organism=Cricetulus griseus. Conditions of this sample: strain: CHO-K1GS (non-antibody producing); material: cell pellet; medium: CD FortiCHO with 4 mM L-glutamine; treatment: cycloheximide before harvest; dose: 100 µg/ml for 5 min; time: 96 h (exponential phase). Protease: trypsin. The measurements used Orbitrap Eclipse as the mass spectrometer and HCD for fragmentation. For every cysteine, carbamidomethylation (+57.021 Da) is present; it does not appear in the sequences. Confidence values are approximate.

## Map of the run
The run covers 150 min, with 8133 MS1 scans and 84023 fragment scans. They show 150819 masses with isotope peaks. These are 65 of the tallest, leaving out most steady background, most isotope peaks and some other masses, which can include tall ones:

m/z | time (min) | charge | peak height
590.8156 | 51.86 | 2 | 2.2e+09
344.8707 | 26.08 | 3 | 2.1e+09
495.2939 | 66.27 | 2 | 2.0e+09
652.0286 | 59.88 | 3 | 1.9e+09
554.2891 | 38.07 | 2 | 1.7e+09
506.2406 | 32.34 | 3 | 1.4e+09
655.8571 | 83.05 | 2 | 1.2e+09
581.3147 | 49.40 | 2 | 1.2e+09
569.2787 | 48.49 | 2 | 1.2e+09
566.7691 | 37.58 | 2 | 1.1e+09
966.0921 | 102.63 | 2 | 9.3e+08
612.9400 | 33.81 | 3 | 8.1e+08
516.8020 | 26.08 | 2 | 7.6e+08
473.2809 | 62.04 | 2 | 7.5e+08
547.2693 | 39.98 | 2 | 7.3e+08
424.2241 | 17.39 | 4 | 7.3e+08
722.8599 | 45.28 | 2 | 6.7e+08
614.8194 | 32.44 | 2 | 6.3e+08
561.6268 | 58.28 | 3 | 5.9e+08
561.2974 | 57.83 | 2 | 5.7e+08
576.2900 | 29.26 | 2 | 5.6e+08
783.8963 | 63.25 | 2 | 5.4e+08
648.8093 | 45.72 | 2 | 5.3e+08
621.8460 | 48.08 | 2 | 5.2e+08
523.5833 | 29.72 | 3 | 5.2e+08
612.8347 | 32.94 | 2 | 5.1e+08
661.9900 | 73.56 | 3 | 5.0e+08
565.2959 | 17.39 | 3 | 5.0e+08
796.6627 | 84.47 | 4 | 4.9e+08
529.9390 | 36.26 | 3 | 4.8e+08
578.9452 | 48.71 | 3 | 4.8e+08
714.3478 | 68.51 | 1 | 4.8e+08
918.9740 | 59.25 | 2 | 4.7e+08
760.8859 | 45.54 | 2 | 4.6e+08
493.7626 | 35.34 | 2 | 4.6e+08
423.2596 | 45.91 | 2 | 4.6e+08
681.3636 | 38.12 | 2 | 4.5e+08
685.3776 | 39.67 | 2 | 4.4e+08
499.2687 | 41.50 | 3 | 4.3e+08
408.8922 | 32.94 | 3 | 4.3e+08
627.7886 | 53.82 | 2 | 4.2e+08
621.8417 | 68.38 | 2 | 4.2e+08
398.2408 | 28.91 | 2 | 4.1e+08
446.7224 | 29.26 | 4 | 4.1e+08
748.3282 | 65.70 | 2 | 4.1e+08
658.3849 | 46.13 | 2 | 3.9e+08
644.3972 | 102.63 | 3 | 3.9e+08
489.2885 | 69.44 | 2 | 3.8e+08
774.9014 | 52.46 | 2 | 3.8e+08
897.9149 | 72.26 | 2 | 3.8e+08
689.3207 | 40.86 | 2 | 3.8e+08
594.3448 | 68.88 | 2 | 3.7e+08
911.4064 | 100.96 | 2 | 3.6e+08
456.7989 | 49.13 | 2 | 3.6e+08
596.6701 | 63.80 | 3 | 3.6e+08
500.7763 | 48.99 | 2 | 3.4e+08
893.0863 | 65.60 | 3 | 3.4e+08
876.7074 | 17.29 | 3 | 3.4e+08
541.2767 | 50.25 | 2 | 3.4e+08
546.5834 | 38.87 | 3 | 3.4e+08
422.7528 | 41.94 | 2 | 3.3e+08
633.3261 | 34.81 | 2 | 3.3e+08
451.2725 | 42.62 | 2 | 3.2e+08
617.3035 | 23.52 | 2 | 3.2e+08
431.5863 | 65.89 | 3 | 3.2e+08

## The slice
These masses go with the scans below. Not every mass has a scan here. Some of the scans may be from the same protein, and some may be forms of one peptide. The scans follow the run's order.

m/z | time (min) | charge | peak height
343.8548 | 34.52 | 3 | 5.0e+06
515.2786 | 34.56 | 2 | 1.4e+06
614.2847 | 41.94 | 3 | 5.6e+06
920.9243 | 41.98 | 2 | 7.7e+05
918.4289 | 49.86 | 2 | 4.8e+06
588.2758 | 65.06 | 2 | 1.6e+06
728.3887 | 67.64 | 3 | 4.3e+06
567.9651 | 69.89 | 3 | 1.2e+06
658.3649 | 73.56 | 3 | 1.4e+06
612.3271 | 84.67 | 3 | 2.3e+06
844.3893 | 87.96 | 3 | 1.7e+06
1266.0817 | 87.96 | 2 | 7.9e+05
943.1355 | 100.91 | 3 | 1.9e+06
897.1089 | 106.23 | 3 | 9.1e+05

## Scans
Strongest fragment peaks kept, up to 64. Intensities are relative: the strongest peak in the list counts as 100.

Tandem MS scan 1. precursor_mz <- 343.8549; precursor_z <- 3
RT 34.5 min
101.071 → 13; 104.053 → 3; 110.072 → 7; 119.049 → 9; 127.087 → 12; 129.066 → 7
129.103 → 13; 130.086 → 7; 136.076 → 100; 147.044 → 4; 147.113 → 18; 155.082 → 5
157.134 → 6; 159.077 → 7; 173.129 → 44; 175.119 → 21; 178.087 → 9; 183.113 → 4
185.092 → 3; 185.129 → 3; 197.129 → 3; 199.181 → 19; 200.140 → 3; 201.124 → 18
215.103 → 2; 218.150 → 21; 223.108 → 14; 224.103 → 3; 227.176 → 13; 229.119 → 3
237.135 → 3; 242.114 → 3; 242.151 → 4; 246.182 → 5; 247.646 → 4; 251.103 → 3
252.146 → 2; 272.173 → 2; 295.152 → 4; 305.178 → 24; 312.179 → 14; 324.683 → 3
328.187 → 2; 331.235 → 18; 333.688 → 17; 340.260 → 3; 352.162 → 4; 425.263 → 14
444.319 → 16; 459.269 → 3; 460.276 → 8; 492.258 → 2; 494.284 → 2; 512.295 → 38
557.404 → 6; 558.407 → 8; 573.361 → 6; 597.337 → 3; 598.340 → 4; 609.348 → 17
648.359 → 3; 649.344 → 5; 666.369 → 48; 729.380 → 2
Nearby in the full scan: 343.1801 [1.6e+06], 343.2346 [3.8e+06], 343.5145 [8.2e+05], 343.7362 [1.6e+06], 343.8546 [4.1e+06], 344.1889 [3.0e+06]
Top hit: YSLGPSLHR, probability 99%
From: Inositol 1,4,5-trisphosphate receptor (A0A8C2LFY5)
Peak assignments:
101.071 → 13 "?"; 104.053 → 3 "?"; 110.072 → 7 "imm(H)"; 119.049 → 9 "?"; 127.087 → 12 "GP-CO internal"; 129.066 → 7 "?"
129.103 → 13 "?"; 130.086 → 7 "?"; 136.076 → 100 "imm(Y)"; 147.044 → 4 "?"; 147.113 → 18 "?"; 155.082 → 5 "GP internal"
157.134 → 6 "?"; 159.077 → 7 "?"; 173.129 → 44 "SL-CO internal"; 175.119 → 21 "y(1)"; 178.087 → 9 "?"; 183.113 → 4 "SL-H2O internal"
185.092 → 3 "PS internal"; 185.129 → 3 "?"; 197.129 → 3 "?"; 199.181 → 19 "?"; 200.140 → 3 "?"; 201.124 → 18 "SL internal"
215.103 → 2 "?"; 218.150 → 21 "?"; 223.108 → 14 "a(2)"; 224.103 → 3 "GPS-H2O internal"; 227.176 → 13 "?"; 229.119 → 3 "?"
237.135 → 3 "?"; 242.114 → 3 "GPS internal"; 242.151 → 4 "?"; 246.182 → 5 "?"; 247.646 → 4 "y(4)-H2O^2+"; 251.103 → 3 "b(2)"
252.146 → 2 "?"; 272.173 → 2 "?"; 295.152 → 4 "y(2)-NH3"; 305.178 → 24 "y(5)^2+"; 312.179 → 14 "y(2)"; 324.683 → 3 "y(6)-H2O^2+"
328.187 → 2 "?"; 331.235 → 18 "?"; 333.688 → 17 "y(6)^2+"; 340.260 → 3 "?"; 352.162 → 4 "?"; 425.263 → 14 "y(3)"
444.319 → 16 "?"; 459.269 → 3 "?"; 460.276 → 8 "?"; 492.258 → 2 "?"; 494.284 → 2 "y(4)-H2O"; 512.295 → 38 "y(4)"
557.404 → 6 "?"; 558.407 → 8 "?"; 573.361 → 6 "?"; 597.337 → 3 "?"; 598.340 → 4 "?"; 609.348 → 17 "y(5)"
648.359 → 3 "y(6)-H2O"; 649.344 → 5 "y(6)-NH3"; 666.369 → 48 "y(6)"; 729.380 → 2 "?"
Probably co-isolated: GAIILAK, 2+, precursor 343.23. Ions: 129.07 -> b(2), 147.11 -> y(1), 218.15 -> y(2), 242.15 -> b(3), 331.24 -> y(3), 444.32 -> y(4), 557.40 -> y(5)

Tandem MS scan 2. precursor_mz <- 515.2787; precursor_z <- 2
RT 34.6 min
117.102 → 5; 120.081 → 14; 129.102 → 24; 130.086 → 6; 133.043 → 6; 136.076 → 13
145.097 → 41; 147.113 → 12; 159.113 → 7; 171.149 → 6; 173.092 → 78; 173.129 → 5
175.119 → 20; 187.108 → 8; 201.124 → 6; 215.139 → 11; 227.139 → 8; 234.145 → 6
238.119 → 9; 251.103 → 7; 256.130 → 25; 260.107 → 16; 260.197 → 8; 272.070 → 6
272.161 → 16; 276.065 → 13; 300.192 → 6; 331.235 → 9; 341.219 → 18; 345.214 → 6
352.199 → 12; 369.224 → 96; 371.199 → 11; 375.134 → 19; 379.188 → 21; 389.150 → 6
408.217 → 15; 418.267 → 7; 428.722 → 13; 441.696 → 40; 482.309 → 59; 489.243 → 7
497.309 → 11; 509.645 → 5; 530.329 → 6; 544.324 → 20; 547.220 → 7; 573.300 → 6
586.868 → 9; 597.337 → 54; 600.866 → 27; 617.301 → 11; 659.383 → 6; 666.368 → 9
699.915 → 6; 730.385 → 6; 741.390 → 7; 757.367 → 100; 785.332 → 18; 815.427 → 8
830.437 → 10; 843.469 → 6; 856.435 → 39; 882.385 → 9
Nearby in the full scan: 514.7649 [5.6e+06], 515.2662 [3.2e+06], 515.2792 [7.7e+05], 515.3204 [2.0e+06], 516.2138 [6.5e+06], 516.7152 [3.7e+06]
Same neutral mass as scan 1, in a different charge state and at about the same time. Recurring here: that scan's b(2), y(1) and y(6).
Top hit: YSLGPSLHR, probability 55%
From: Inositol 1,4,5-trisphosphate receptor (A0A8C2LFY5), if the peptide is right
Peak assignments:
117.102 → 5 "?"; 120.081 → 14 "?"; 129.102 → 24 "?"; 130.086 → 6 "?"; 133.043 → 6 "?"; 136.076 → 13 "imm(Y)"
145.097 → 41 "?"; 147.113 → 12 "?"; 159.113 → 7 "?"; 171.149 → 6 "?"; 173.092 → 78 "?"; 173.129 → 5 "?"
175.119 → 20 "y(1)"; 187.108 → 8 "?"; 201.124 → 6 "?"; 215.139 → 11 "?"; 227.139 → 8 "?"; 234.145 → 6 "?"
238.119 → 9 "?"; 251.103 → 7 "b(2)"; 256.130 → 25 "?"; 260.107 → 16 "?"; 260.197 → 8 "?"; 272.070 → 6 "?"
272.161 → 16 "?"; 276.065 → 13 "?"; 300.192 → 6 "?"; 331.235 → 9 "?"; 341.219 → 18 "?"; 345.214 → 6 "?"
352.199 → 12 "?"; 369.224 → 96 "?"; 371.199 → 11 "?"; 375.134 → 19 "?"; 379.188 → 21 "?"; 389.150 → 6 "?"
408.217 → 15 "?"; 418.267 → 7 "?"; 428.722 → 13 "?"; 441.696 → 40 "?"; 482.309 → 59 "?"; 489.243 → 7 "?"
497.309 → 11 "?"; 509.645 → 5 "?"; 530.329 → 6 "?"; 544.324 → 20 "?"; 547.220 → 7 "?"; 573.300 → 6 "?"
586.868 → 9 "?"; 597.337 → 54 "?"; 600.866 → 27 "?"; 617.301 → 11 "?"; 659.383 → 6 "?"; 666.368 → 9 "y(6)"
699.915 → 6 "?"; 730.385 → 6 "?"; 741.390 → 7 "?"; 757.367 → 100 "?"; 785.332 → 18 "?"; 815.427 → 8 "?"
830.437 → 10 "?"; 843.469 → 6 "?"; 856.435 → 39 "?"; 882.385 → 9 "?"
Probably co-isolated: TAVCDIPPR, 2+, precursor 514.76. Ions: 173.09 -> b(2), 272.16 -> b(3), 369.22 -> y(3), 482.31 -> y(4), 547.22 -> b(5), 597.34 -> y(5), 757.37 -> y(6), 856.44 -> y(7)

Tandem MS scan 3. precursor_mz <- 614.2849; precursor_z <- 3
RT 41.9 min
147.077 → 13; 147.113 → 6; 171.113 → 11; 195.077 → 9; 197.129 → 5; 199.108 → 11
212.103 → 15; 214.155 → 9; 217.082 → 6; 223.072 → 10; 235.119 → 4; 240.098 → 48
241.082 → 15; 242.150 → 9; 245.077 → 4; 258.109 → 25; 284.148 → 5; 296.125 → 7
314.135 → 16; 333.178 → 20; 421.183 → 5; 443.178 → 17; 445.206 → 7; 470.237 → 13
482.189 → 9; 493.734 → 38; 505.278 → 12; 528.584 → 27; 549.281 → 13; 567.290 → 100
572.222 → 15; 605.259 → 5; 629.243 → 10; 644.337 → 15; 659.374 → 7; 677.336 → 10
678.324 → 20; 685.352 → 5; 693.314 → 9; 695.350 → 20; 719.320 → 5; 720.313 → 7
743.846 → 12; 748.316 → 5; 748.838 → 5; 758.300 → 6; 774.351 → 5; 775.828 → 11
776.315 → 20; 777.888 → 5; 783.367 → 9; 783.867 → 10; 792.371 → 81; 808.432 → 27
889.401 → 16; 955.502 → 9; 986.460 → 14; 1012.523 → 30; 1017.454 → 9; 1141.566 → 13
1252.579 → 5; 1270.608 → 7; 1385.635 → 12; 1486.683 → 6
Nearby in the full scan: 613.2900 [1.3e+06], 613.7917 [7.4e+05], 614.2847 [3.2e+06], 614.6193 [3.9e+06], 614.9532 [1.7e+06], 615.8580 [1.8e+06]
Top hit: EQPTDEEGFLQPHGEK, probability 99%
From: Inositol 1,4,5-trisphosphate receptor (A0A8C2LFY5)
Peak assignments:
147.077 → 13 "?"; 147.113 → 6 "y(1)"; 171.113 → 11 "PT-CO internal"; 195.077 → 9 "?"; 197.129 → 5 "?"; 199.108 → 11 "PT internal"
212.103 → 15 "?"; 214.155 → 9 "LQ-CO internal"; 217.082 → 6 "TD internal"; 223.072 → 10 "?"; 235.119 → 4 "PH internal"; 240.098 → 48 "b(2)-H2O"
241.082 → 15 "b(2)-NH3"; 242.150 → 9 "LQ internal"; 245.077 → 4 "DE internal"; 258.109 → 25 "b(2)"; 284.148 → 5 "y(5)^2+"; 296.125 → 7 "PTD-H2O internal"
314.135 → 16 "PTD internal"; 333.178 → 20 "y(3)"; 421.183 → 5 "PHGE internal"; 443.178 → 17 "PTDE internal"; 445.206 → 7 "?"; 470.237 → 13 "y(4)"
482.189 → 9 "?"; 493.734 → 38 "?"; 505.278 → 12 "?"; 528.584 → 27 "y(14)^3+"; 549.281 → 13 "y(5)-H2O"; 567.290 → 100 "y(5)"
572.222 → 15 "PTDEE internal"; 605.259 → 5 "?"; 629.243 → 10 "PTDEEG internal"; 644.337 → 15 "?"; 659.374 → 7 "?"; 677.336 → 10 "y(6)-H2O"
678.324 → 20 "y(6)-NH3"; 685.352 → 5 "?"; 693.314 → 9 "?"; 695.350 → 20 "y(6)"; 719.320 → 5 "?"; 720.313 → 7 "?"
743.846 → 12 "y(13)^2+"; 748.316 → 5 "?"; 748.838 → 5 "?"; 758.300 → 6 "?"; 774.351 → 5 "?"; 775.828 → 11 "?"
776.315 → 20 "?"; 777.888 → 5 "?"; 783.367 → 9 "y(14)-H2O^2+"; 783.867 → 10 "y(14)-H2O^2+ isotope"; 792.371 → 81 "y(14)^2+"; 808.432 → 27 "y(7)"
889.401 → 16 "?"; 955.502 → 9 "y(8)"; 986.460 → 14 "?"; 1012.523 → 30 "y(9)"; 1017.454 → 9 "?"; 1141.566 → 13 "y(10)"
1252.579 → 5 "?"; 1270.608 → 7 "y(11)"; 1385.635 → 12 "y(12)"; 1486.683 → 6 "y(13)"

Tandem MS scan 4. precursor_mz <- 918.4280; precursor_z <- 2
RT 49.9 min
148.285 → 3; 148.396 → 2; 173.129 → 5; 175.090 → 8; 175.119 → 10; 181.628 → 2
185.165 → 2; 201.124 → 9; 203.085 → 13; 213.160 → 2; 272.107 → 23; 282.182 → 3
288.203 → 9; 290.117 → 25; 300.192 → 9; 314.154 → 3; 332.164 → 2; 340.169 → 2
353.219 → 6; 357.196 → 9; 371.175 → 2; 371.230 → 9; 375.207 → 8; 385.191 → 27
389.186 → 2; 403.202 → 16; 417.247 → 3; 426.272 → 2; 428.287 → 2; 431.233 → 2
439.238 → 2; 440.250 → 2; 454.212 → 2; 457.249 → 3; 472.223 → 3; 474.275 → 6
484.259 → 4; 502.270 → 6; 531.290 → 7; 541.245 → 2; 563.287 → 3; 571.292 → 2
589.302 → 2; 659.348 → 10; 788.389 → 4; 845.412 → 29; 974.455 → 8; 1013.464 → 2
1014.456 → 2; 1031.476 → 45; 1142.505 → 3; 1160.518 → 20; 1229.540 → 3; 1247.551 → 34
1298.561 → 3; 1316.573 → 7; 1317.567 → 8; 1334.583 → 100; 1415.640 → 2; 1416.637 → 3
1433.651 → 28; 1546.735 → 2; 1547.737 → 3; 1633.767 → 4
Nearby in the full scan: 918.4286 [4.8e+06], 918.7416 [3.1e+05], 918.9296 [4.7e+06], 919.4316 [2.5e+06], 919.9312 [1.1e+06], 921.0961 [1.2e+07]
Top hit: AMSLVSSEGEGEQNEIR, probability 99%
From: Inositol 1,4,5-trisphosphate receptor (A0A8C2LFY5)
Peak assignments:
148.285 → 3 "?"; 148.396 → 2 "?"; 173.129 → 5 "SL-CO internal"; 175.090 → 8 "a(2)"; 175.119 → 10 "y(1)"; 181.628 → 2 "?"
185.165 → 2 "LV-CO internal"; 201.124 → 9 "SL internal"; 203.085 → 13 "b(2)"; 213.160 → 2 "LV internal"; 272.107 → 23 "b(3)-H2O"; 282.182 → 3 "SLV-H2O internal"
288.203 → 9 "y(2)"; 290.117 → 25 "b(3)"; 300.192 → 9 "SLV internal"; 314.154 → 3 "MSL-H2O internal"; 332.164 → 2 "MSL internal"; 340.169 → 2 "?"
353.219 → 6 "?"; 357.196 → 9 "?"; 371.175 → 2 "?"; 371.230 → 9 "?"; 375.207 → 8 "a(4)"; 385.191 → 27 "b(4)-H2O"
389.186 → 2 "?"; 403.202 → 16 "b(4)"; 417.247 → 3 "y(3)"; 426.272 → 2 "?"; 428.287 → 2 "?"; 431.233 → 2 "MSLV internal"
439.238 → 2 "?"; 440.250 → 2 "?"; 454.212 → 2 "?"; 457.249 → 3 "?"; 472.223 → 3 "?"; 474.275 → 6 "a(5)"
484.259 → 4 "b(5)-H2O"; 502.270 → 6 "b(5)"; 531.290 → 7 "y(4)"; 541.245 → 2 "?"; 563.287 → 3 "?"; 571.292 → 2 "b(6)-H2O"
589.302 → 2 "b(6)"; 659.348 → 10 "y(5)"; 788.389 → 4 "y(6)"; 845.412 → 29 "y(7)"; 974.455 → 8 "y(8)"; 1013.464 → 2 "y(9)-H2O"
1014.456 → 2 "y(9)-NH3"; 1031.476 → 45 "y(9)"; 1142.505 → 3 "y(10)-H2O"; 1160.518 → 20 "y(10)"; 1229.540 → 3 "y(11)-H2O"; 1247.551 → 34 "y(11)"
1298.561 → 3 "?"; 1316.573 → 7 "y(12)-H2O"; 1317.567 → 8 "y(12)-NH3"; 1334.583 → 100 "y(12)"; 1415.640 → 2 "y(13)-H2O"; 1416.637 → 3 "y(13)-NH3"
1433.651 → 28 "y(13)"; 1546.735 → 2 "y(14)"; 1547.737 → 3 "y(14) isotope"; 1633.767 → 4 "y(15)"

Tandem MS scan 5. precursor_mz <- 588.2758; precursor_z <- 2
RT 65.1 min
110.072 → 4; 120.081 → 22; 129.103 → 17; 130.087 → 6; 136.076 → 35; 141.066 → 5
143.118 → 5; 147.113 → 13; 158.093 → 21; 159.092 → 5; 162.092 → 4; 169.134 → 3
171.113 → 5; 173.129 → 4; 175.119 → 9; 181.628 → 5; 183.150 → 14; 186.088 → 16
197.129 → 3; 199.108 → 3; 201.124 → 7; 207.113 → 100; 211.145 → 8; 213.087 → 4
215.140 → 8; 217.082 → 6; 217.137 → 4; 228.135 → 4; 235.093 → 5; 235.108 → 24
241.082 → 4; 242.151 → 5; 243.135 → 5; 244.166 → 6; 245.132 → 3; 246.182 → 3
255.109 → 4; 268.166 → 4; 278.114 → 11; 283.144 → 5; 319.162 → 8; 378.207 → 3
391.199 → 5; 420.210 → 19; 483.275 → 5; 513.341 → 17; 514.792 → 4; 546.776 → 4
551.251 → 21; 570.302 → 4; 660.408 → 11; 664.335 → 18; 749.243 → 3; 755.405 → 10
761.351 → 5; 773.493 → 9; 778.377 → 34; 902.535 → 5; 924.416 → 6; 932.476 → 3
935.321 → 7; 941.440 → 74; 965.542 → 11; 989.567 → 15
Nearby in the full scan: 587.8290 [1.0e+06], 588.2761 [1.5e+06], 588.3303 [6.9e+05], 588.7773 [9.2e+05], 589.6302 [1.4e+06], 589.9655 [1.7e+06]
Top hit: SFYNLMTGDK, probability 99%
From: Inositol 1,4,5-trisphosphate receptor (A0A8C2LFY5)
Peak assignments:
110.072 → 4 "?"; 120.081 → 22 "imm(F)"; 129.103 → 17 "y(1)-H2O"; 130.087 → 6 "y(1)-NH3"; 136.076 → 35 "imm(Y)"; 141.066 → 5 "?"
143.118 → 5 "?"; 147.113 → 13 "y(1)"; 158.093 → 21 "?"; 159.092 → 5 "?"; 162.092 → 4 "?"; 169.134 → 3 "?"
171.113 → 5 "?"; 173.129 → 4 "?"; 175.119 → 9 "?"; 181.628 → 5 "?"; 183.150 → 14 "?"; 186.088 → 16 "?"
197.129 → 3 "?"; 199.108 → 3 "?"; 201.124 → 7 "?"; 207.113 → 100 "a(2)"; 211.145 → 8 "?"; 213.087 → 4 "?"
215.140 → 8 "?"; 217.082 → 6 "?"; 217.137 → 4 "LM-CO internal"; 228.135 → 4 "NL internal"; 235.093 → 5 "?"; 235.108 → 24 "b(2)"
241.082 → 4 "?"; 242.151 → 5 "?"; 243.135 → 5 "?"; 244.166 → 6 "?"; 245.132 → 3 "LM internal"; 246.182 → 3 "?"
255.109 → 4 "?"; 268.166 → 4 "?"; 278.114 → 11 "YN internal"; 283.144 → 5 "?"; 319.162 → 8 "y(3)"; 378.207 → 3 "?"
391.199 → 5 "YNL internal"; 420.210 → 19 "y(4)"; 483.275 → 5 "?"; 513.341 → 17 "?"; 514.792 → 4 "?"; 546.776 → 4 "?"
551.251 → 21 "y(5)"; 570.302 → 4 "?"; 660.408 → 11 "?"; 664.335 → 18 "y(6)"; 749.243 → 3 "?"; 755.405 → 10 "?"
761.351 → 5 "y(7)-NH3"; 773.493 → 9 "?"; 778.377 → 34 "y(7)"; 902.535 → 5 "?"; 924.416 → 6 "y(8)-NH3"; 932.476 → 3 "?"
935.321 → 7 "?"; 941.440 → 74 "y(8)"; 965.542 → 11 "?"; 989.567 → 15 "?"

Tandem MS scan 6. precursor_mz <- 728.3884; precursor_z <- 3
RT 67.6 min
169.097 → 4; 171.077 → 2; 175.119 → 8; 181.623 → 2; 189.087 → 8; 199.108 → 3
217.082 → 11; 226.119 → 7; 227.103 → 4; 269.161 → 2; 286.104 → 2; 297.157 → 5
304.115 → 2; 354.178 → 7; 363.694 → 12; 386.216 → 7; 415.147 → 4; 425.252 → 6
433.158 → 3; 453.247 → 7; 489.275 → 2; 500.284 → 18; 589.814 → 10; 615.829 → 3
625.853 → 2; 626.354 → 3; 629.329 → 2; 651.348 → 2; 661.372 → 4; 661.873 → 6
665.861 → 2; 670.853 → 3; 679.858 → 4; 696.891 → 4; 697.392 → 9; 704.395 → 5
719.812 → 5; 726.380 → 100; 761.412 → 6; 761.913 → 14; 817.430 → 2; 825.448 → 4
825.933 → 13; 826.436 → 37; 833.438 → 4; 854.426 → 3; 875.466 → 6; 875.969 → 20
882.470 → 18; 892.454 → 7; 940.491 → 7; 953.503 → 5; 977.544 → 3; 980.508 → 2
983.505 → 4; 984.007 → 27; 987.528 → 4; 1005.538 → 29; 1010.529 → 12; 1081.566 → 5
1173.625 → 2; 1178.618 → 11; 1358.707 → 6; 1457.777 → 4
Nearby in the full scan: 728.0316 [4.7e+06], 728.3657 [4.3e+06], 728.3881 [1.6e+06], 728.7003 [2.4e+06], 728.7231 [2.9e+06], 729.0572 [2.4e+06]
Top hit: KQSVFGTSGLPAGAGVPEPLDR, probability 99%
From: Inositol 1,4,5-trisphosphate receptor (A0A8C2LFY5)
Peak assignments:
169.097 → 4 "PA internal"; 171.077 → 2 "TS-H2O internal"; 175.119 → 8 "y(1)"; 181.623 → 2 "?"; 189.087 → 8 "TS internal"; 199.108 → 3 "PE-CO internal"
217.082 → 11 "?"; 226.119 → 7 "PAG internal"; 227.103 → 4 "PE internal"; 269.161 → 2 "?"; 286.104 → 2 "?"; 297.157 → 5 "PAGA internal"
304.115 → 2 "?"; 354.178 → 7 "PAGAG internal"; 363.694 → 12 "y(6)^2+"; 386.216 → 7 "?"; 415.147 → 4 "?"; 425.252 → 6 "b(4)-H2O"
433.158 → 3 "?"; 453.247 → 7 "PAGAGV internal"; 489.275 → 2 "?"; 500.284 → 18 "y(4)"; 589.814 → 10 "y(12)^2+"; 615.829 → 3 "b(13)^2+"
625.853 → 2 "?"; 626.354 → 3 "?"; 629.329 → 2 "y(5)"; 651.348 → 2 "b(14)^2+"; 661.372 → 4 "?"; 661.873 → 6 "?"
665.861 → 2 "y(14)-H2O^2+"; 670.853 → 3 "b(15)-H2O^2+"; 679.858 → 4 "b(15)^2+"; 696.891 → 4 "?"; 697.392 → 9 "?"; 704.395 → 5 "?"
719.812 → 5 "?"; 726.380 → 100 "y(6)"; 761.412 → 6 "?"; 761.913 → 14 "?"; 817.430 → 2 "b(8)-H2O"; 825.448 → 4 "y(7)"
825.933 → 13 "?"; 826.436 → 37 "?"; 833.438 → 4 "b(18)-H2O^2+"; 854.426 → 3 "?"; 875.466 → 6 "?"; 875.969 → 20 "?"
882.470 → 18 "y(8)"; 892.454 → 7 "b(9)"; 940.491 → 7 "?"; 953.503 → 5 "y(9)"; 977.544 → 3 "a(10)"; 980.508 → 2 "?"
983.505 → 4 "?"; 984.007 → 27 "?"; 987.528 → 4 "b(10)-H2O"; 1005.538 → 29 "b(10)"; 1010.529 → 12 "y(10)"; 1081.566 → 5 "y(11)"
1173.625 → 2 "b(12)"; 1178.618 → 11 "y(12)"; 1358.707 → 6 "b(15)"; 1457.777 → 4 "b(16)"

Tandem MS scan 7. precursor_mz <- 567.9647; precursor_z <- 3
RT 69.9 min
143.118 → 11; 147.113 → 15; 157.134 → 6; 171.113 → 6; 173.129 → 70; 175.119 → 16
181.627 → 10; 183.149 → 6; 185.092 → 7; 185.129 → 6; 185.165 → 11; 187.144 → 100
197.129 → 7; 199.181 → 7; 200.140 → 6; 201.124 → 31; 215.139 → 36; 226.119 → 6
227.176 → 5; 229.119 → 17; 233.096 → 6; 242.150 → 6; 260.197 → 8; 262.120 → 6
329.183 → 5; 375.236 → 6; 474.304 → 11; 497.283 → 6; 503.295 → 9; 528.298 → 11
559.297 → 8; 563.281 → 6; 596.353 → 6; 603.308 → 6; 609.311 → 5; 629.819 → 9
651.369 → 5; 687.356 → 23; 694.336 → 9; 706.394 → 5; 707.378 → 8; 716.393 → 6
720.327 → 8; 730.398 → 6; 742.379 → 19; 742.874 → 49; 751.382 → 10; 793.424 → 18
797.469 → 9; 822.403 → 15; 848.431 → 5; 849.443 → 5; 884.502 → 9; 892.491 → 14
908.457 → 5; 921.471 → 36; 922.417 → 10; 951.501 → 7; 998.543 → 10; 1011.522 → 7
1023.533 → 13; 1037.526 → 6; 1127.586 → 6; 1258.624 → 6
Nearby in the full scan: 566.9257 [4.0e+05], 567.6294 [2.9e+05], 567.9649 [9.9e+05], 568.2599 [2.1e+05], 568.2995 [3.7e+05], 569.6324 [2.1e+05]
Top hit: SIQGVGHMVSTMVLSR, probability 99%
From: Inositol 1,4,5-trisphosphate receptor (A0A8C2LFY5)
Peak assignments:
143.118 → 11 "?"; 147.113 → 15 "?"; 157.134 → 6 "?"; 171.113 → 6 "?"; 173.129 → 70 "a(2)"; 175.119 → 16 "y(1)"
181.627 → 10 "?"; 183.149 → 6 "?"; 185.092 → 7 "?"; 185.129 → 6 "?"; 185.165 → 11 "?"; 187.144 → 100 "?"
197.129 → 7 "?"; 199.181 → 7 "?"; 200.140 → 6 "?"; 201.124 → 31 "b(2)"; 215.139 → 36 "?"; 226.119 → 6 "?"
227.176 → 5 "?"; 229.119 → 17 "?"; 233.096 → 6 "?"; 242.150 → 6 "?"; 260.197 → 8 "?"; 262.120 → 6 "?"
329.183 → 5 "b(3)"; 375.236 → 6 "y(3)"; 474.304 → 11 "y(4)"; 497.283 → 6 "?"; 503.295 → 9 "?"; 528.298 → 11 "?"
559.297 → 8 "?"; 563.281 → 6 "?"; 596.353 → 6 "?"; 603.308 → 6 "?"; 609.311 → 5 "y(11)^2+"; 629.819 → 9 "?"
651.369 → 5 "?"; 687.356 → 23 "y(13)^2+"; 694.336 → 9 "?"; 706.394 → 5 "y(6)"; 707.378 → 8 "?"; 716.393 → 6 "?"
720.327 → 8 "?"; 730.398 → 6 "?"; 742.379 → 19 "y(14)-H2O^2+"; 742.874 → 49 "y(14)-NH3^2+"; 751.382 → 10 "y(14)^2+"; 793.424 → 18 "y(7)"
797.469 → 9 "?"; 822.403 → 15 "?"; 848.431 → 5 "?"; 849.443 → 5 "?"; 884.502 → 9 "?"; 892.491 → 14 "y(8)"
908.457 → 5 "?"; 921.471 → 36 "?"; 922.417 → 10 "?"; 951.501 → 7 "?"; 998.543 → 10 "?"; 1011.522 → 7 "?"
1023.533 → 13 "y(9)"; 1037.526 → 6 "?"; 1127.586 → 6 "?"; 1258.624 → 6 "?"

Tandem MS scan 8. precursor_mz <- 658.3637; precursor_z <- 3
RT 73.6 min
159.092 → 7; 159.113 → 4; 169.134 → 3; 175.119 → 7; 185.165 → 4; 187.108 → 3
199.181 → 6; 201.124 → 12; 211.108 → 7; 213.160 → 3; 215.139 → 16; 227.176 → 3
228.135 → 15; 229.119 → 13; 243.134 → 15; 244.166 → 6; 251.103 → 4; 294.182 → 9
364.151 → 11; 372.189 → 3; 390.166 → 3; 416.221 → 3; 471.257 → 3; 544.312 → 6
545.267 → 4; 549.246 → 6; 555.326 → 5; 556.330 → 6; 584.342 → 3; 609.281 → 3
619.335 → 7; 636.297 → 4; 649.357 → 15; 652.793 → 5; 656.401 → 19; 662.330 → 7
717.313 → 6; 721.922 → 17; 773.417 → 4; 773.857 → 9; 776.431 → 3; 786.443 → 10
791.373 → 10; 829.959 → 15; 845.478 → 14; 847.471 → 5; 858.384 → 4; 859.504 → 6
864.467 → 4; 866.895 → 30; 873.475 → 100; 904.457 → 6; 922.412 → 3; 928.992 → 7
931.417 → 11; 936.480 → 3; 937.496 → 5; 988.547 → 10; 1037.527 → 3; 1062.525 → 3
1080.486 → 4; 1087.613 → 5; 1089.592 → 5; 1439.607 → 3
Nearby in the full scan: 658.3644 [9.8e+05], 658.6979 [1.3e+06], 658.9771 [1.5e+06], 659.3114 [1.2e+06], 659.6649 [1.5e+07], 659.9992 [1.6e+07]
Top hit: VQSSEMGASVLVMRPILR, probability 90%
From: Inositol 1,4,5-trisphosphate receptor (A0A8C2LFY5)
Peak assignments:
159.092 → 7 "?"; 159.113 → 4 "?"; 169.134 → 3 "?"; 175.119 → 7 "y(1)"; 185.165 → 4 "?"; 187.108 → 3 "?"
199.181 → 6 "?"; 201.124 → 12 "?"; 211.108 → 7 "b(2)-NH3"; 213.160 → 3 "?"; 215.139 → 16 "?"; 227.176 → 3 "?"
228.135 → 15 "b(2)"; 229.119 → 13 "?"; 243.134 → 15 "?"; 244.166 → 6 "?"; 251.103 → 4 "?"; 294.182 → 9 "?"
364.151 → 11 "?"; 372.189 → 3 "?"; 390.166 → 3 "?"; 416.221 → 3 "?"; 471.257 → 3 "?"; 544.312 → 6 "?"
545.267 → 4 "?"; 549.246 → 6 "?"; 555.326 → 5 "?"; 556.330 → 6 "?"; 584.342 → 3 "?"; 609.281 → 3 "?"
619.335 → 7 "?"; 636.297 → 4 "?"; 649.357 → 15 "?"; 652.793 → 5 "?"; 656.401 → 19 "y(12)^2+"; 662.330 → 7 "?"
717.313 → 6 "?"; 721.922 → 17 "y(13)^2+"; 773.417 → 4 "?"; 773.857 → 9 "?"; 776.431 → 3 "?"; 786.443 → 10 "y(14)^2+"
791.373 → 10 "?"; 829.959 → 15 "y(15)^2+"; 845.478 → 14 "?"; 847.471 → 5 "?"; 858.384 → 4 "?"; 859.504 → 6 "?"
864.467 → 4 "y(16)-H2O^2+"; 866.895 → 30 "?"; 873.475 → 100 "y(16)^2+"; 904.457 → 6 "?"; 922.412 → 3 "?"; 928.992 → 7 "y(17)-NH3^2+"
931.417 → 11 "?"; 936.480 → 3 "?"; 937.496 → 5 "y(17)^2+"; 988.547 → 10 "?"; 1037.527 → 3 "?"; 1062.525 → 3 "?"
1080.486 → 4 "?"; 1087.613 → 5 "?"; 1089.592 → 5 "?"; 1439.607 → 3 "?"

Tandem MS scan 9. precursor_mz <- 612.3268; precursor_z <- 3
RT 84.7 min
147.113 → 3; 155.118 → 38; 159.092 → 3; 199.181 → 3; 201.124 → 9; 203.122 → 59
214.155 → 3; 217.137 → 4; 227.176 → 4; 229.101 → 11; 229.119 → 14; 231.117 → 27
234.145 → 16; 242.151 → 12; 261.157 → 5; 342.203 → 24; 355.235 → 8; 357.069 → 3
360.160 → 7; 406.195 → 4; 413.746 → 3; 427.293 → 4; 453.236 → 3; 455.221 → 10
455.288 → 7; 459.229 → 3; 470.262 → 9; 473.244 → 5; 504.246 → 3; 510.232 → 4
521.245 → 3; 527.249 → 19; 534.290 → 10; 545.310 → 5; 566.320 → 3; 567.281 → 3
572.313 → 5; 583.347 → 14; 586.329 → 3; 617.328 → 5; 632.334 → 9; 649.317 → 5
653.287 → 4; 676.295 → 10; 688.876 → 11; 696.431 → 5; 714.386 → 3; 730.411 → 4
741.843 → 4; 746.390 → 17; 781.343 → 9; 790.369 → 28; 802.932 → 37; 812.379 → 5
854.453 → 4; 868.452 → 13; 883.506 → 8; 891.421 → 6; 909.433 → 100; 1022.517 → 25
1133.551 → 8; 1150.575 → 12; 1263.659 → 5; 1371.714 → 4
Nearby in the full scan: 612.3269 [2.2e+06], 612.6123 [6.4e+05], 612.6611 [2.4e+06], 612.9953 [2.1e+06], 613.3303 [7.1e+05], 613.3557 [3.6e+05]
Top hit: VMLDLLQIPYDKGDSK, probability 99%
From: Inositol 1,4,5-trisphosphate receptor (A0A8C2LFY5)
Peak assignments:
147.113 → 3 "y(1)"; 155.118 → 38 "?"; 159.092 → 3 "?"; 199.181 → 3 "LL-CO internal"; 201.124 → 9 "LD-CO internal"; 203.122 → 59 "a(2)"
214.155 → 3 "LQ-CO internal"; 217.137 → 4 "?"; 227.176 → 4 "LL internal"; 229.101 → 11 "?"; 229.119 → 14 "LD internal"; 231.117 → 27 "b(2)"
234.145 → 16 "y(2)"; 242.151 → 12 "LQ internal"; 261.157 → 5 "?"; 342.203 → 24 "LDL internal"; 355.235 → 8 "LLQ internal"; 357.069 → 3 "?"
360.160 → 7 "MLD internal"; 406.195 → 4 "y(4)"; 413.746 → 3 "?"; 427.293 → 4 "?"; 453.236 → 3 "?"; 455.221 → 10 "y(8)^2+"
455.288 → 7 "LDLL internal"; 459.229 → 3 "b(4)"; 470.262 → 9 "DLLQ internal"; 473.244 → 5 "MLDL internal"; 504.246 → 3 "PYDK internal"; 510.232 → 4 "?"
521.245 → 3 "?"; 527.249 → 19 "?"; 534.290 → 10 "y(5)"; 545.310 → 5 "?"; 566.320 → 3 "?"; 567.281 → 3 "y(10)-NH3^2+"
572.313 → 5 "b(5)"; 583.347 → 14 "?"; 586.329 → 3 "?"; 617.328 → 5 "?"; 632.334 → 9 "y(11)^2+"; 649.317 → 5 "y(6)"
653.287 → 4 "?"; 676.295 → 10 "PYDKGD internal"; 688.876 → 11 "y(12)^2+"; 696.431 → 5 "?"; 714.386 → 3 "?"; 730.411 → 4 "?"
741.843 → 4 "?"; 746.390 → 17 "y(13)^2+"; 781.343 → 9 "?"; 790.369 → 28 "?"; 802.932 → 37 "y(14)^2+"; 812.379 → 5 "y(7)"
854.453 → 4 "?"; 868.452 → 13 "y(15)^2+"; 883.506 → 8 "?"; 891.421 → 6 "y(8)-H2O"; 909.433 → 100 "y(8)"; 1022.517 → 25 "y(9)"
1133.551 → 8 "y(10)-NH3"; 1150.575 → 12 "y(10)"; 1263.659 → 5 "y(11)"; 1371.714 → 4 "?"

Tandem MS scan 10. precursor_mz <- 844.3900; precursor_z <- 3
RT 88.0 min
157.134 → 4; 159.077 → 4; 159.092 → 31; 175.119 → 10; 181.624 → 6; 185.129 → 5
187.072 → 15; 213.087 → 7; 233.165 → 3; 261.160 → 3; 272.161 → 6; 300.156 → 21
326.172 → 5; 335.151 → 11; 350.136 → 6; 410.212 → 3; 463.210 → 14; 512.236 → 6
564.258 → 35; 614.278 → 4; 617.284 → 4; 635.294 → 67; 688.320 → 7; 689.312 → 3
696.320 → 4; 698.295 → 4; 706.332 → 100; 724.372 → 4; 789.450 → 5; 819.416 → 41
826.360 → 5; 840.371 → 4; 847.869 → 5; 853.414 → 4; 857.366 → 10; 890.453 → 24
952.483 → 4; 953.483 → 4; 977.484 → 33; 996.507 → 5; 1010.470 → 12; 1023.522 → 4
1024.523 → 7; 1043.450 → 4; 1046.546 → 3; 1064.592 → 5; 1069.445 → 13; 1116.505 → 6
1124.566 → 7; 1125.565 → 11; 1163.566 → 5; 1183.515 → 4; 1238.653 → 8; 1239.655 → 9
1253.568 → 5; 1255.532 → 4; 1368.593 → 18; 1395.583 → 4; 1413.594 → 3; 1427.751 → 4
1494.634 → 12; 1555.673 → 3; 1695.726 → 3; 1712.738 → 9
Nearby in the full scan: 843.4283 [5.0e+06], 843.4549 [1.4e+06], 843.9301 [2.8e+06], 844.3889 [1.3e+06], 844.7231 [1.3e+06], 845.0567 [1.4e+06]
Top hit: GELPDPSGSGLDQDWSAIAATQCR, probability 99%
From: Inositol 1,4,5-trisphosphate receptor (A0A8C2LFY5)
Peak assignments:
157.134 → 4 "AI-CO internal"; 159.077 → 4 "a(2)"; 159.092 → 31 "imm(W)"; 175.119 → 10 "y(1)"; 181.624 → 6 "?"; 185.129 → 5 "AI internal"
187.072 → 15 "b(2)"; 213.087 → 7 "PD internal"; 233.165 → 3 "?"; 261.160 → 3 "?"; 272.161 → 6 "a(3)"; 300.156 → 21 "b(3)"
326.172 → 5 "LPD internal"; 335.151 → 11 "y(2)"; 350.136 → 6 "?"; 410.212 → 3 "y(7)^2+"; 463.210 → 14 "y(3)"; 512.236 → 6 "b(5)"
564.258 → 35 "y(4)"; 614.278 → 4 "?"; 617.284 → 4 "y(5)-H2O"; 635.294 → 67 "y(5)"; 688.320 → 7 "y(6)-H2O"; 689.312 → 3 "y(6)-NH3"
696.320 → 4 "b(7)"; 698.295 → 4 "?"; 706.332 → 100 "y(6)"; 724.372 → 4 "?"; 789.450 → 5 "?"; 819.416 → 41 "y(7)"
826.360 → 5 "?"; 840.371 → 4 "b(9)"; 847.869 → 5 "?"; 853.414 → 4 "?"; 857.366 → 10 "?"; 890.453 → 24 "y(8)"
952.483 → 4 "?"; 953.483 → 4 "?"; 977.484 → 33 "y(9)"; 996.507 → 5 "?"; 1010.470 → 12 "?"; 1023.522 → 4 "?"
1024.523 → 7 "?"; 1043.450 → 4 "?"; 1046.546 → 3 "?"; 1064.592 → 5 "?"; 1069.445 → 13 "?"; 1116.505 → 6 "y(21)^2+"
1124.566 → 7 "?"; 1125.565 → 11 "?"; 1163.566 → 5 "y(10)"; 1183.515 → 4 "?"; 1238.653 → 8 "?"; 1239.655 → 9 "?"
1253.568 → 5 "b(13)"; 1255.532 → 4 "?"; 1368.593 → 18 "b(14)"; 1395.583 → 4 "?"; 1413.594 → 3 "?"; 1427.751 → 4 "?"
1494.634 → 12 "?"; 1555.673 → 3 "?"; 1695.726 → 3 "b(17)-NH3"; 1712.738 → 9 "b(17)"

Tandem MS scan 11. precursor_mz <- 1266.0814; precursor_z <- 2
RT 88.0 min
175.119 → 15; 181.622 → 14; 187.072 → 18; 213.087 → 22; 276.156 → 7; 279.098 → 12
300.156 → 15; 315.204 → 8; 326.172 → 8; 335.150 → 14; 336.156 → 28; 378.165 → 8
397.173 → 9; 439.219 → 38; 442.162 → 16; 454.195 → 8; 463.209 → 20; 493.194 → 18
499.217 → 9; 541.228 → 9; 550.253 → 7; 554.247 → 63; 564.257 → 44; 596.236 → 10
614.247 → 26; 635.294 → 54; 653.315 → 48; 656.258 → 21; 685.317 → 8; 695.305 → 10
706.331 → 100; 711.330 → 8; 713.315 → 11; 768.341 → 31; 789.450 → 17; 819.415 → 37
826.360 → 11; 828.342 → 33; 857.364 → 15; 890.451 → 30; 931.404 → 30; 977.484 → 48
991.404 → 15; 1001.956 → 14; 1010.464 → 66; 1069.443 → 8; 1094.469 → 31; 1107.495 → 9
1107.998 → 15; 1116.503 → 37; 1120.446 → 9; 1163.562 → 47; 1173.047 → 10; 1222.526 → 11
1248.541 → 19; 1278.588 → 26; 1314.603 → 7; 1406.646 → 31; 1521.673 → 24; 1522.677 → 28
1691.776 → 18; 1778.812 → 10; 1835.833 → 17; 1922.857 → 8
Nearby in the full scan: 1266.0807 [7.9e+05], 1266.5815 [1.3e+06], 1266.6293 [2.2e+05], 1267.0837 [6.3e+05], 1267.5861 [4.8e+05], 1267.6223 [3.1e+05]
Same neutral mass as scan 10, at another charge and at about the same time. Shared peaks include scan 10's y(4), y(5), y(6), y(7), y(8), y(9), y(10) and y(21)^2+.
Top hit: GELPDPSGSGLDQDWSAIAATQCR, probability 99%
From: Inositol 1,4,5-trisphosphate receptor (A0A8C2LFY5)
Peak assignments:
175.119 → 15 "y(1)"; 181.622 → 14 "?"; 187.072 → 18 "b(2)"; 213.087 → 22 "PD internal"; 276.156 → 7 "?"; 279.098 → 12 "?"
300.156 → 15 "b(3)"; 315.204 → 8 "?"; 326.172 → 8 "LPD internal"; 335.150 → 14 "y(2)"; 336.156 → 28 "?"; 378.165 → 8 "?"
397.173 → 9 "PDPS internal"; 439.219 → 38 "?"; 442.162 → 16 "?"; 454.195 → 8 "PDPSG internal"; 463.209 → 20 "y(3)"; 493.194 → 18 "?"
499.217 → 9 "?"; 541.228 → 9 "PDPSGS internal"; 550.253 → 7 "?"; 554.247 → 63 "?"; 564.257 → 44 "y(4)"; 596.236 → 10 "?"
614.247 → 26 "?"; 635.294 → 54 "y(5)"; 653.315 → 48 "?"; 656.258 → 21 "?"; 685.317 → 8 "?"; 695.305 → 10 "?"
706.331 → 100 "y(6)"; 711.330 → 8 "?"; 713.315 → 11 "?"; 768.341 → 31 "?"; 789.450 → 17 "?"; 819.415 → 37 "y(7)"
826.360 → 11 "?"; 828.342 → 33 "?"; 857.364 → 15 "?"; 890.451 → 30 "y(8)"; 931.404 → 30 "?"; 977.484 → 48 "y(9)"
991.404 → 15 "?"; 1001.956 → 14 "y(19)-NH3^2+"; 1010.464 → 66 "?"; 1069.443 → 8 "?"; 1094.469 → 31 "?"; 1107.495 → 9 "b(12)-H2O"
1107.998 → 15 "y(21)-NH3^2+"; 1116.503 → 37 "y(21)^2+"; 1120.446 → 9 "?"; 1163.562 → 47 "y(10)"; 1173.047 → 10 "y(22)^2+"; 1222.526 → 11 "?"
1248.541 → 19 "?"; 1278.588 → 26 "y(11)"; 1314.603 → 7 "?"; 1406.646 → 31 "y(12)"; 1521.673 → 24 "y(13)"; 1522.677 → 28 "y(13) isotope"
1691.776 → 18 "y(15)"; 1778.812 → 10 "y(16)"; 1835.833 → 17 "y(17)"; 1922.857 → 8 "y(18)"

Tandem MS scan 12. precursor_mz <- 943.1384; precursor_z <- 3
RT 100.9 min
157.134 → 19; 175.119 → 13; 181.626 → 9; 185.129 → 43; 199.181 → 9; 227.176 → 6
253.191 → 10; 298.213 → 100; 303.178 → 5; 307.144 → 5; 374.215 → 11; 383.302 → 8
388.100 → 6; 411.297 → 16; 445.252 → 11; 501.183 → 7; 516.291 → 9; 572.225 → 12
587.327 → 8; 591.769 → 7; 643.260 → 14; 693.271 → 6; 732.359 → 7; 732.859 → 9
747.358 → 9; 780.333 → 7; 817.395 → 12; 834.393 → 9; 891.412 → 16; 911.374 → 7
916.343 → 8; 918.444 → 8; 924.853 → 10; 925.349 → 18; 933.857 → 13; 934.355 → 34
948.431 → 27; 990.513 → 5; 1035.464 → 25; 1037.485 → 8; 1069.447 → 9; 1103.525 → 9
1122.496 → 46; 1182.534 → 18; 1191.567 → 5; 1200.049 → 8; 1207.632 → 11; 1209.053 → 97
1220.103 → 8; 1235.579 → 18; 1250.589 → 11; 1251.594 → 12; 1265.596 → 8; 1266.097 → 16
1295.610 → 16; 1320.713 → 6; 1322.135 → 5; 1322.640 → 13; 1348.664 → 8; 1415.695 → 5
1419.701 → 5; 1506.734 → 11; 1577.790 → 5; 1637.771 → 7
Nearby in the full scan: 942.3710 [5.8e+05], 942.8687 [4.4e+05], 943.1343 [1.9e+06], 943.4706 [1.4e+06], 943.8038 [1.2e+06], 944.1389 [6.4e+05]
Top hit: AILLPMDLDAHMSALLSSGGSCAAAAQR, probability 99%
From: Inositol 1,4,5-trisphosphate receptor (A0A8C2LFY5)
Peak assignments:
157.134 → 19 "a(2)"; 175.119 → 13 "y(1)"; 181.626 → 9 "?"; 185.129 → 43 "b(2)"; 199.181 → 9 "IL-CO internal"; 227.176 → 6 "IL internal"
253.191 → 10 "?"; 298.213 → 100 "b(3)"; 303.178 → 5 "y(2)"; 307.144 → 5 "?"; 374.215 → 11 "y(3)"; 383.302 → 8 "a(4)"
388.100 → 6 "?"; 411.297 → 16 "b(4)"; 445.252 → 11 "y(4)"; 501.183 → 7 "?"; 516.291 → 9 "y(5)"; 572.225 → 12 "?"
587.327 → 8 "y(6)"; 591.769 → 7 "?"; 643.260 → 14 "?"; 693.271 → 6 "?"; 732.359 → 7 "?"; 732.859 → 9 "?"
747.358 → 9 "y(7)"; 780.333 → 7 "?"; 817.395 → 12 "?"; 834.393 → 9 "y(8)"; 891.412 → 16 "y(9)"; 911.374 → 7 "?"
916.343 → 8 "?"; 918.444 → 8 "?"; 924.853 → 10 "?"; 925.349 → 18 "?"; 933.857 → 13 "?"; 934.355 → 34 "?"
948.431 → 27 "y(10)"; 990.513 → 5 "?"; 1035.464 → 25 "y(11)"; 1037.485 → 8 "y(21)^2+"; 1069.447 → 9 "?"; 1103.525 → 9 "?"
1122.496 → 46 "y(12)"; 1182.534 → 18 "?"; 1191.567 → 5 "?"; 1200.049 → 8 "y(24)-H2O^2+"; 1207.632 → 11 "?"; 1209.053 → 97 "y(24)^2+"
1220.103 → 8 "?"; 1235.579 → 18 "y(13)"; 1250.589 → 11 "?"; 1251.594 → 12 "?"; 1265.596 → 8 "y(25)^2+"; 1266.097 → 16 "y(25)^2+ isotope"
1295.610 → 16 "?"; 1320.713 → 6 "?"; 1322.135 → 5 "y(26)^2+"; 1322.640 → 13 "y(26)^2+ isotope"; 1348.664 → 8 "y(14)"; 1415.695 → 5 "?"
1419.701 → 5 "y(15)"; 1506.734 → 11 "y(16)"; 1577.790 → 5 "?"; 1637.771 → 7 "y(17)"

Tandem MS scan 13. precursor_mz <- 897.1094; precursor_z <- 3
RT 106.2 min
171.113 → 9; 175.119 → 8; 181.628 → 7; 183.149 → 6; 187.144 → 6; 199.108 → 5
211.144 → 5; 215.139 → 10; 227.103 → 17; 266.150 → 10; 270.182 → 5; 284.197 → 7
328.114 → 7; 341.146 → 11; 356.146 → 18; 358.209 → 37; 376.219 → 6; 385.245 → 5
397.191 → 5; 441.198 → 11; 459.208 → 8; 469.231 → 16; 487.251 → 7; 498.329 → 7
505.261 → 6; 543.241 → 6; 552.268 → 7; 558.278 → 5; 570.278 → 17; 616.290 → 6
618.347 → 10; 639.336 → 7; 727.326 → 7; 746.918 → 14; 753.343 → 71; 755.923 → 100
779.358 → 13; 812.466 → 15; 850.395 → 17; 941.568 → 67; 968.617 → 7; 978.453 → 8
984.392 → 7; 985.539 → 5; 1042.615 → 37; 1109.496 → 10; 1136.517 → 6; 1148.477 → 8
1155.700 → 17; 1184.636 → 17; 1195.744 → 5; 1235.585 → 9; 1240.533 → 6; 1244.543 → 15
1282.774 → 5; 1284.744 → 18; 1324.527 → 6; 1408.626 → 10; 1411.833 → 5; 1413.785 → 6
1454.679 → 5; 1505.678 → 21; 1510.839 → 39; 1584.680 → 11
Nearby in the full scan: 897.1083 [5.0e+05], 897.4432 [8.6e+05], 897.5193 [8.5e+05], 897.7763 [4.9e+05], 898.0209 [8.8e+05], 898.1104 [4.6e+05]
Top hit: TLLGIIDCVQAPPAMMQAYEEPGGK, probability 99%
From: Inositol 1,4,5-trisphosphate receptor (A0A8C2LFY5)
Peak assignments:
171.113 → 9 "?"; 175.119 → 8 "?"; 181.628 → 7 "?"; 183.149 → 6 "?"; 187.144 → 6 "a(2)"; 199.108 → 5 "?"
211.144 → 5 "?"; 215.139 → 10 "b(2)"; 227.103 → 17 "?"; 266.150 → 10 "APP internal"; 270.182 → 5 "?"; 284.197 → 7 "?"
328.114 → 7 "?"; 341.146 → 11 "EPGG internal"; 356.146 → 18 "EEP internal"; 358.209 → 37 "y(4)"; 376.219 → 6 "?"; 385.245 → 5 "b(4)"
397.191 → 5 "PPAM internal"; 441.198 → 11 "?"; 459.208 → 8 "?"; 469.231 → 16 "?"; 487.251 → 7 "y(5)"; 498.329 → 7 "b(5)"
505.261 → 6 "?"; 543.241 → 6 "?"; 552.268 → 7 "?"; 558.278 → 5 "?"; 570.278 → 17 "?"; 616.290 → 6 "y(6)"
618.347 → 10 "?"; 639.336 → 7 "?"; 727.326 → 7 "?"; 746.918 → 14 "?"; 753.343 → 71 "y(14)^2+"; 755.923 → 100 "?"
779.358 → 13 "y(7)"; 812.466 → 15 "?"; 850.395 → 17 "y(8)"; 941.568 → 67 "?"; 968.617 → 7 "?"; 978.453 → 8 "y(9)"
984.392 → 7 "?"; 985.539 → 5 "b(9)"; 1042.615 → 37 "?"; 1109.496 → 10 "y(10)"; 1136.517 → 6 "?"; 1148.477 → 8 "?"
1155.700 → 17 "?"; 1184.636 → 17 "b(11)"; 1195.744 → 5 "?"; 1235.585 → 9 "?"; 1240.533 → 6 "y(11)"; 1244.543 → 15 "?"
1282.774 → 5 "?"; 1284.744 → 18 "?"; 1324.527 → 6 "?"; 1408.626 → 10 "y(13)"; 1411.833 → 5 "?"; 1413.785 → 6 "?"
1454.679 → 5 "?"; 1505.678 → 21 "y(14)"; 1510.839 → 39 "?"; 1584.680 → 11 "?"
Probably co-isolated: GLLPEELTPLILETQK, 2+, precursor 897.52. Ions: 171.11 -> b(2), 284.20 -> b(3), 376.22 -> y(3), 505.26 -> y(4), 618.35 -> y(5), 639.34 -> b(6), 941.57 -> y(8), 1042.62 -> y(9), 1155.70 -> y(10), 1284.74 -> y(11), 1413.79 -> y(12), 1510.84 -> y(13)

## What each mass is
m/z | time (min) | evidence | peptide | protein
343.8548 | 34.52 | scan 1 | YSLGPSLHR | Inositol 1,4,5-trisphosphate receptor (A0A8C2LFY5)
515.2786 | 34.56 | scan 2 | YSLGPSLHR (uncertain) | Inositol 1,4,5-trisphosphate receptor (A0A8C2LFY5), if the peptide is right
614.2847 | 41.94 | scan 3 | EQPTDEEGFLQPHGEK | Inositol 1,4,5-trisphosphate receptor (A0A8C2LFY5)
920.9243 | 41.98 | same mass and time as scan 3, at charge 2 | EQPTDEEGFLQPHGEK | Inositol 1,4,5-trisphosphate receptor (A0A8C2LFY5)
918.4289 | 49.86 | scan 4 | AMSLVSSEGEGEQNEIR | Inositol 1,4,5-trisphosphate receptor (A0A8C2LFY5)
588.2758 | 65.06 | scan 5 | SFYNLMTGDK | Inositol 1,4,5-trisphosphate receptor (A0A8C2LFY5)
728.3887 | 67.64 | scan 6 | KQSVFGTSGLPAGAGVPEPLDR | Inositol 1,4,5-trisphosphate receptor (A0A8C2LFY5)
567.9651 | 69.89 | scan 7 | SIQGVGHMVSTMVLSR | Inositol 1,4,5-trisphosphate receptor (A0A8C2LFY5)
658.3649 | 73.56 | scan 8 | VQSSEMGASVLVMRPILR | Inositol 1,4,5-trisphosphate receptor (A0A8C2LFY5)
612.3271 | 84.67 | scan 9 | VMLDLLQIPYDKGDSK | Inositol 1,4,5-trisphosphate receptor (A0A8C2LFY5)
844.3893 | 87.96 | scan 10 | GELPDPSGSGLDQDWSAIAATQCR | Inositol 1,4,5-trisphosphate receptor (A0A8C2LFY5)
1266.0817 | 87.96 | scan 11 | GELPDPSGSGLDQDWSAIAATQCR | Inositol 1,4,5-trisphosphate receptor (A0A8C2LFY5)
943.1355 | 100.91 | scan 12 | AILLPMDLDAHMSALLSSGGSCAAAAQR | Inositol 1,4,5-trisphosphate receptor (A0A8C2LFY5)
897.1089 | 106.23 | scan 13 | TLLGIIDCVQAPPAMMQAYEEPGGK | Inositol 1,4,5-trisphosphate receptor (A0A8C2LFY5)

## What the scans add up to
- Scans 1, 3, 4, 5, 6, 7, 8, 9, 10, 11, 12 and 13: 11 peptides of Inositol 1,4,5-trisphosphate receptor (A0A8C2LFY5). These scans cover residues 889-913, 918-955, 1151-1166, 1207-1222, 1539-1566, 1706-1729, 1773-1782, 1843-1851, 1859-1876 and 2608-2624 of its 2672 residues. Scan 2 may belong here too.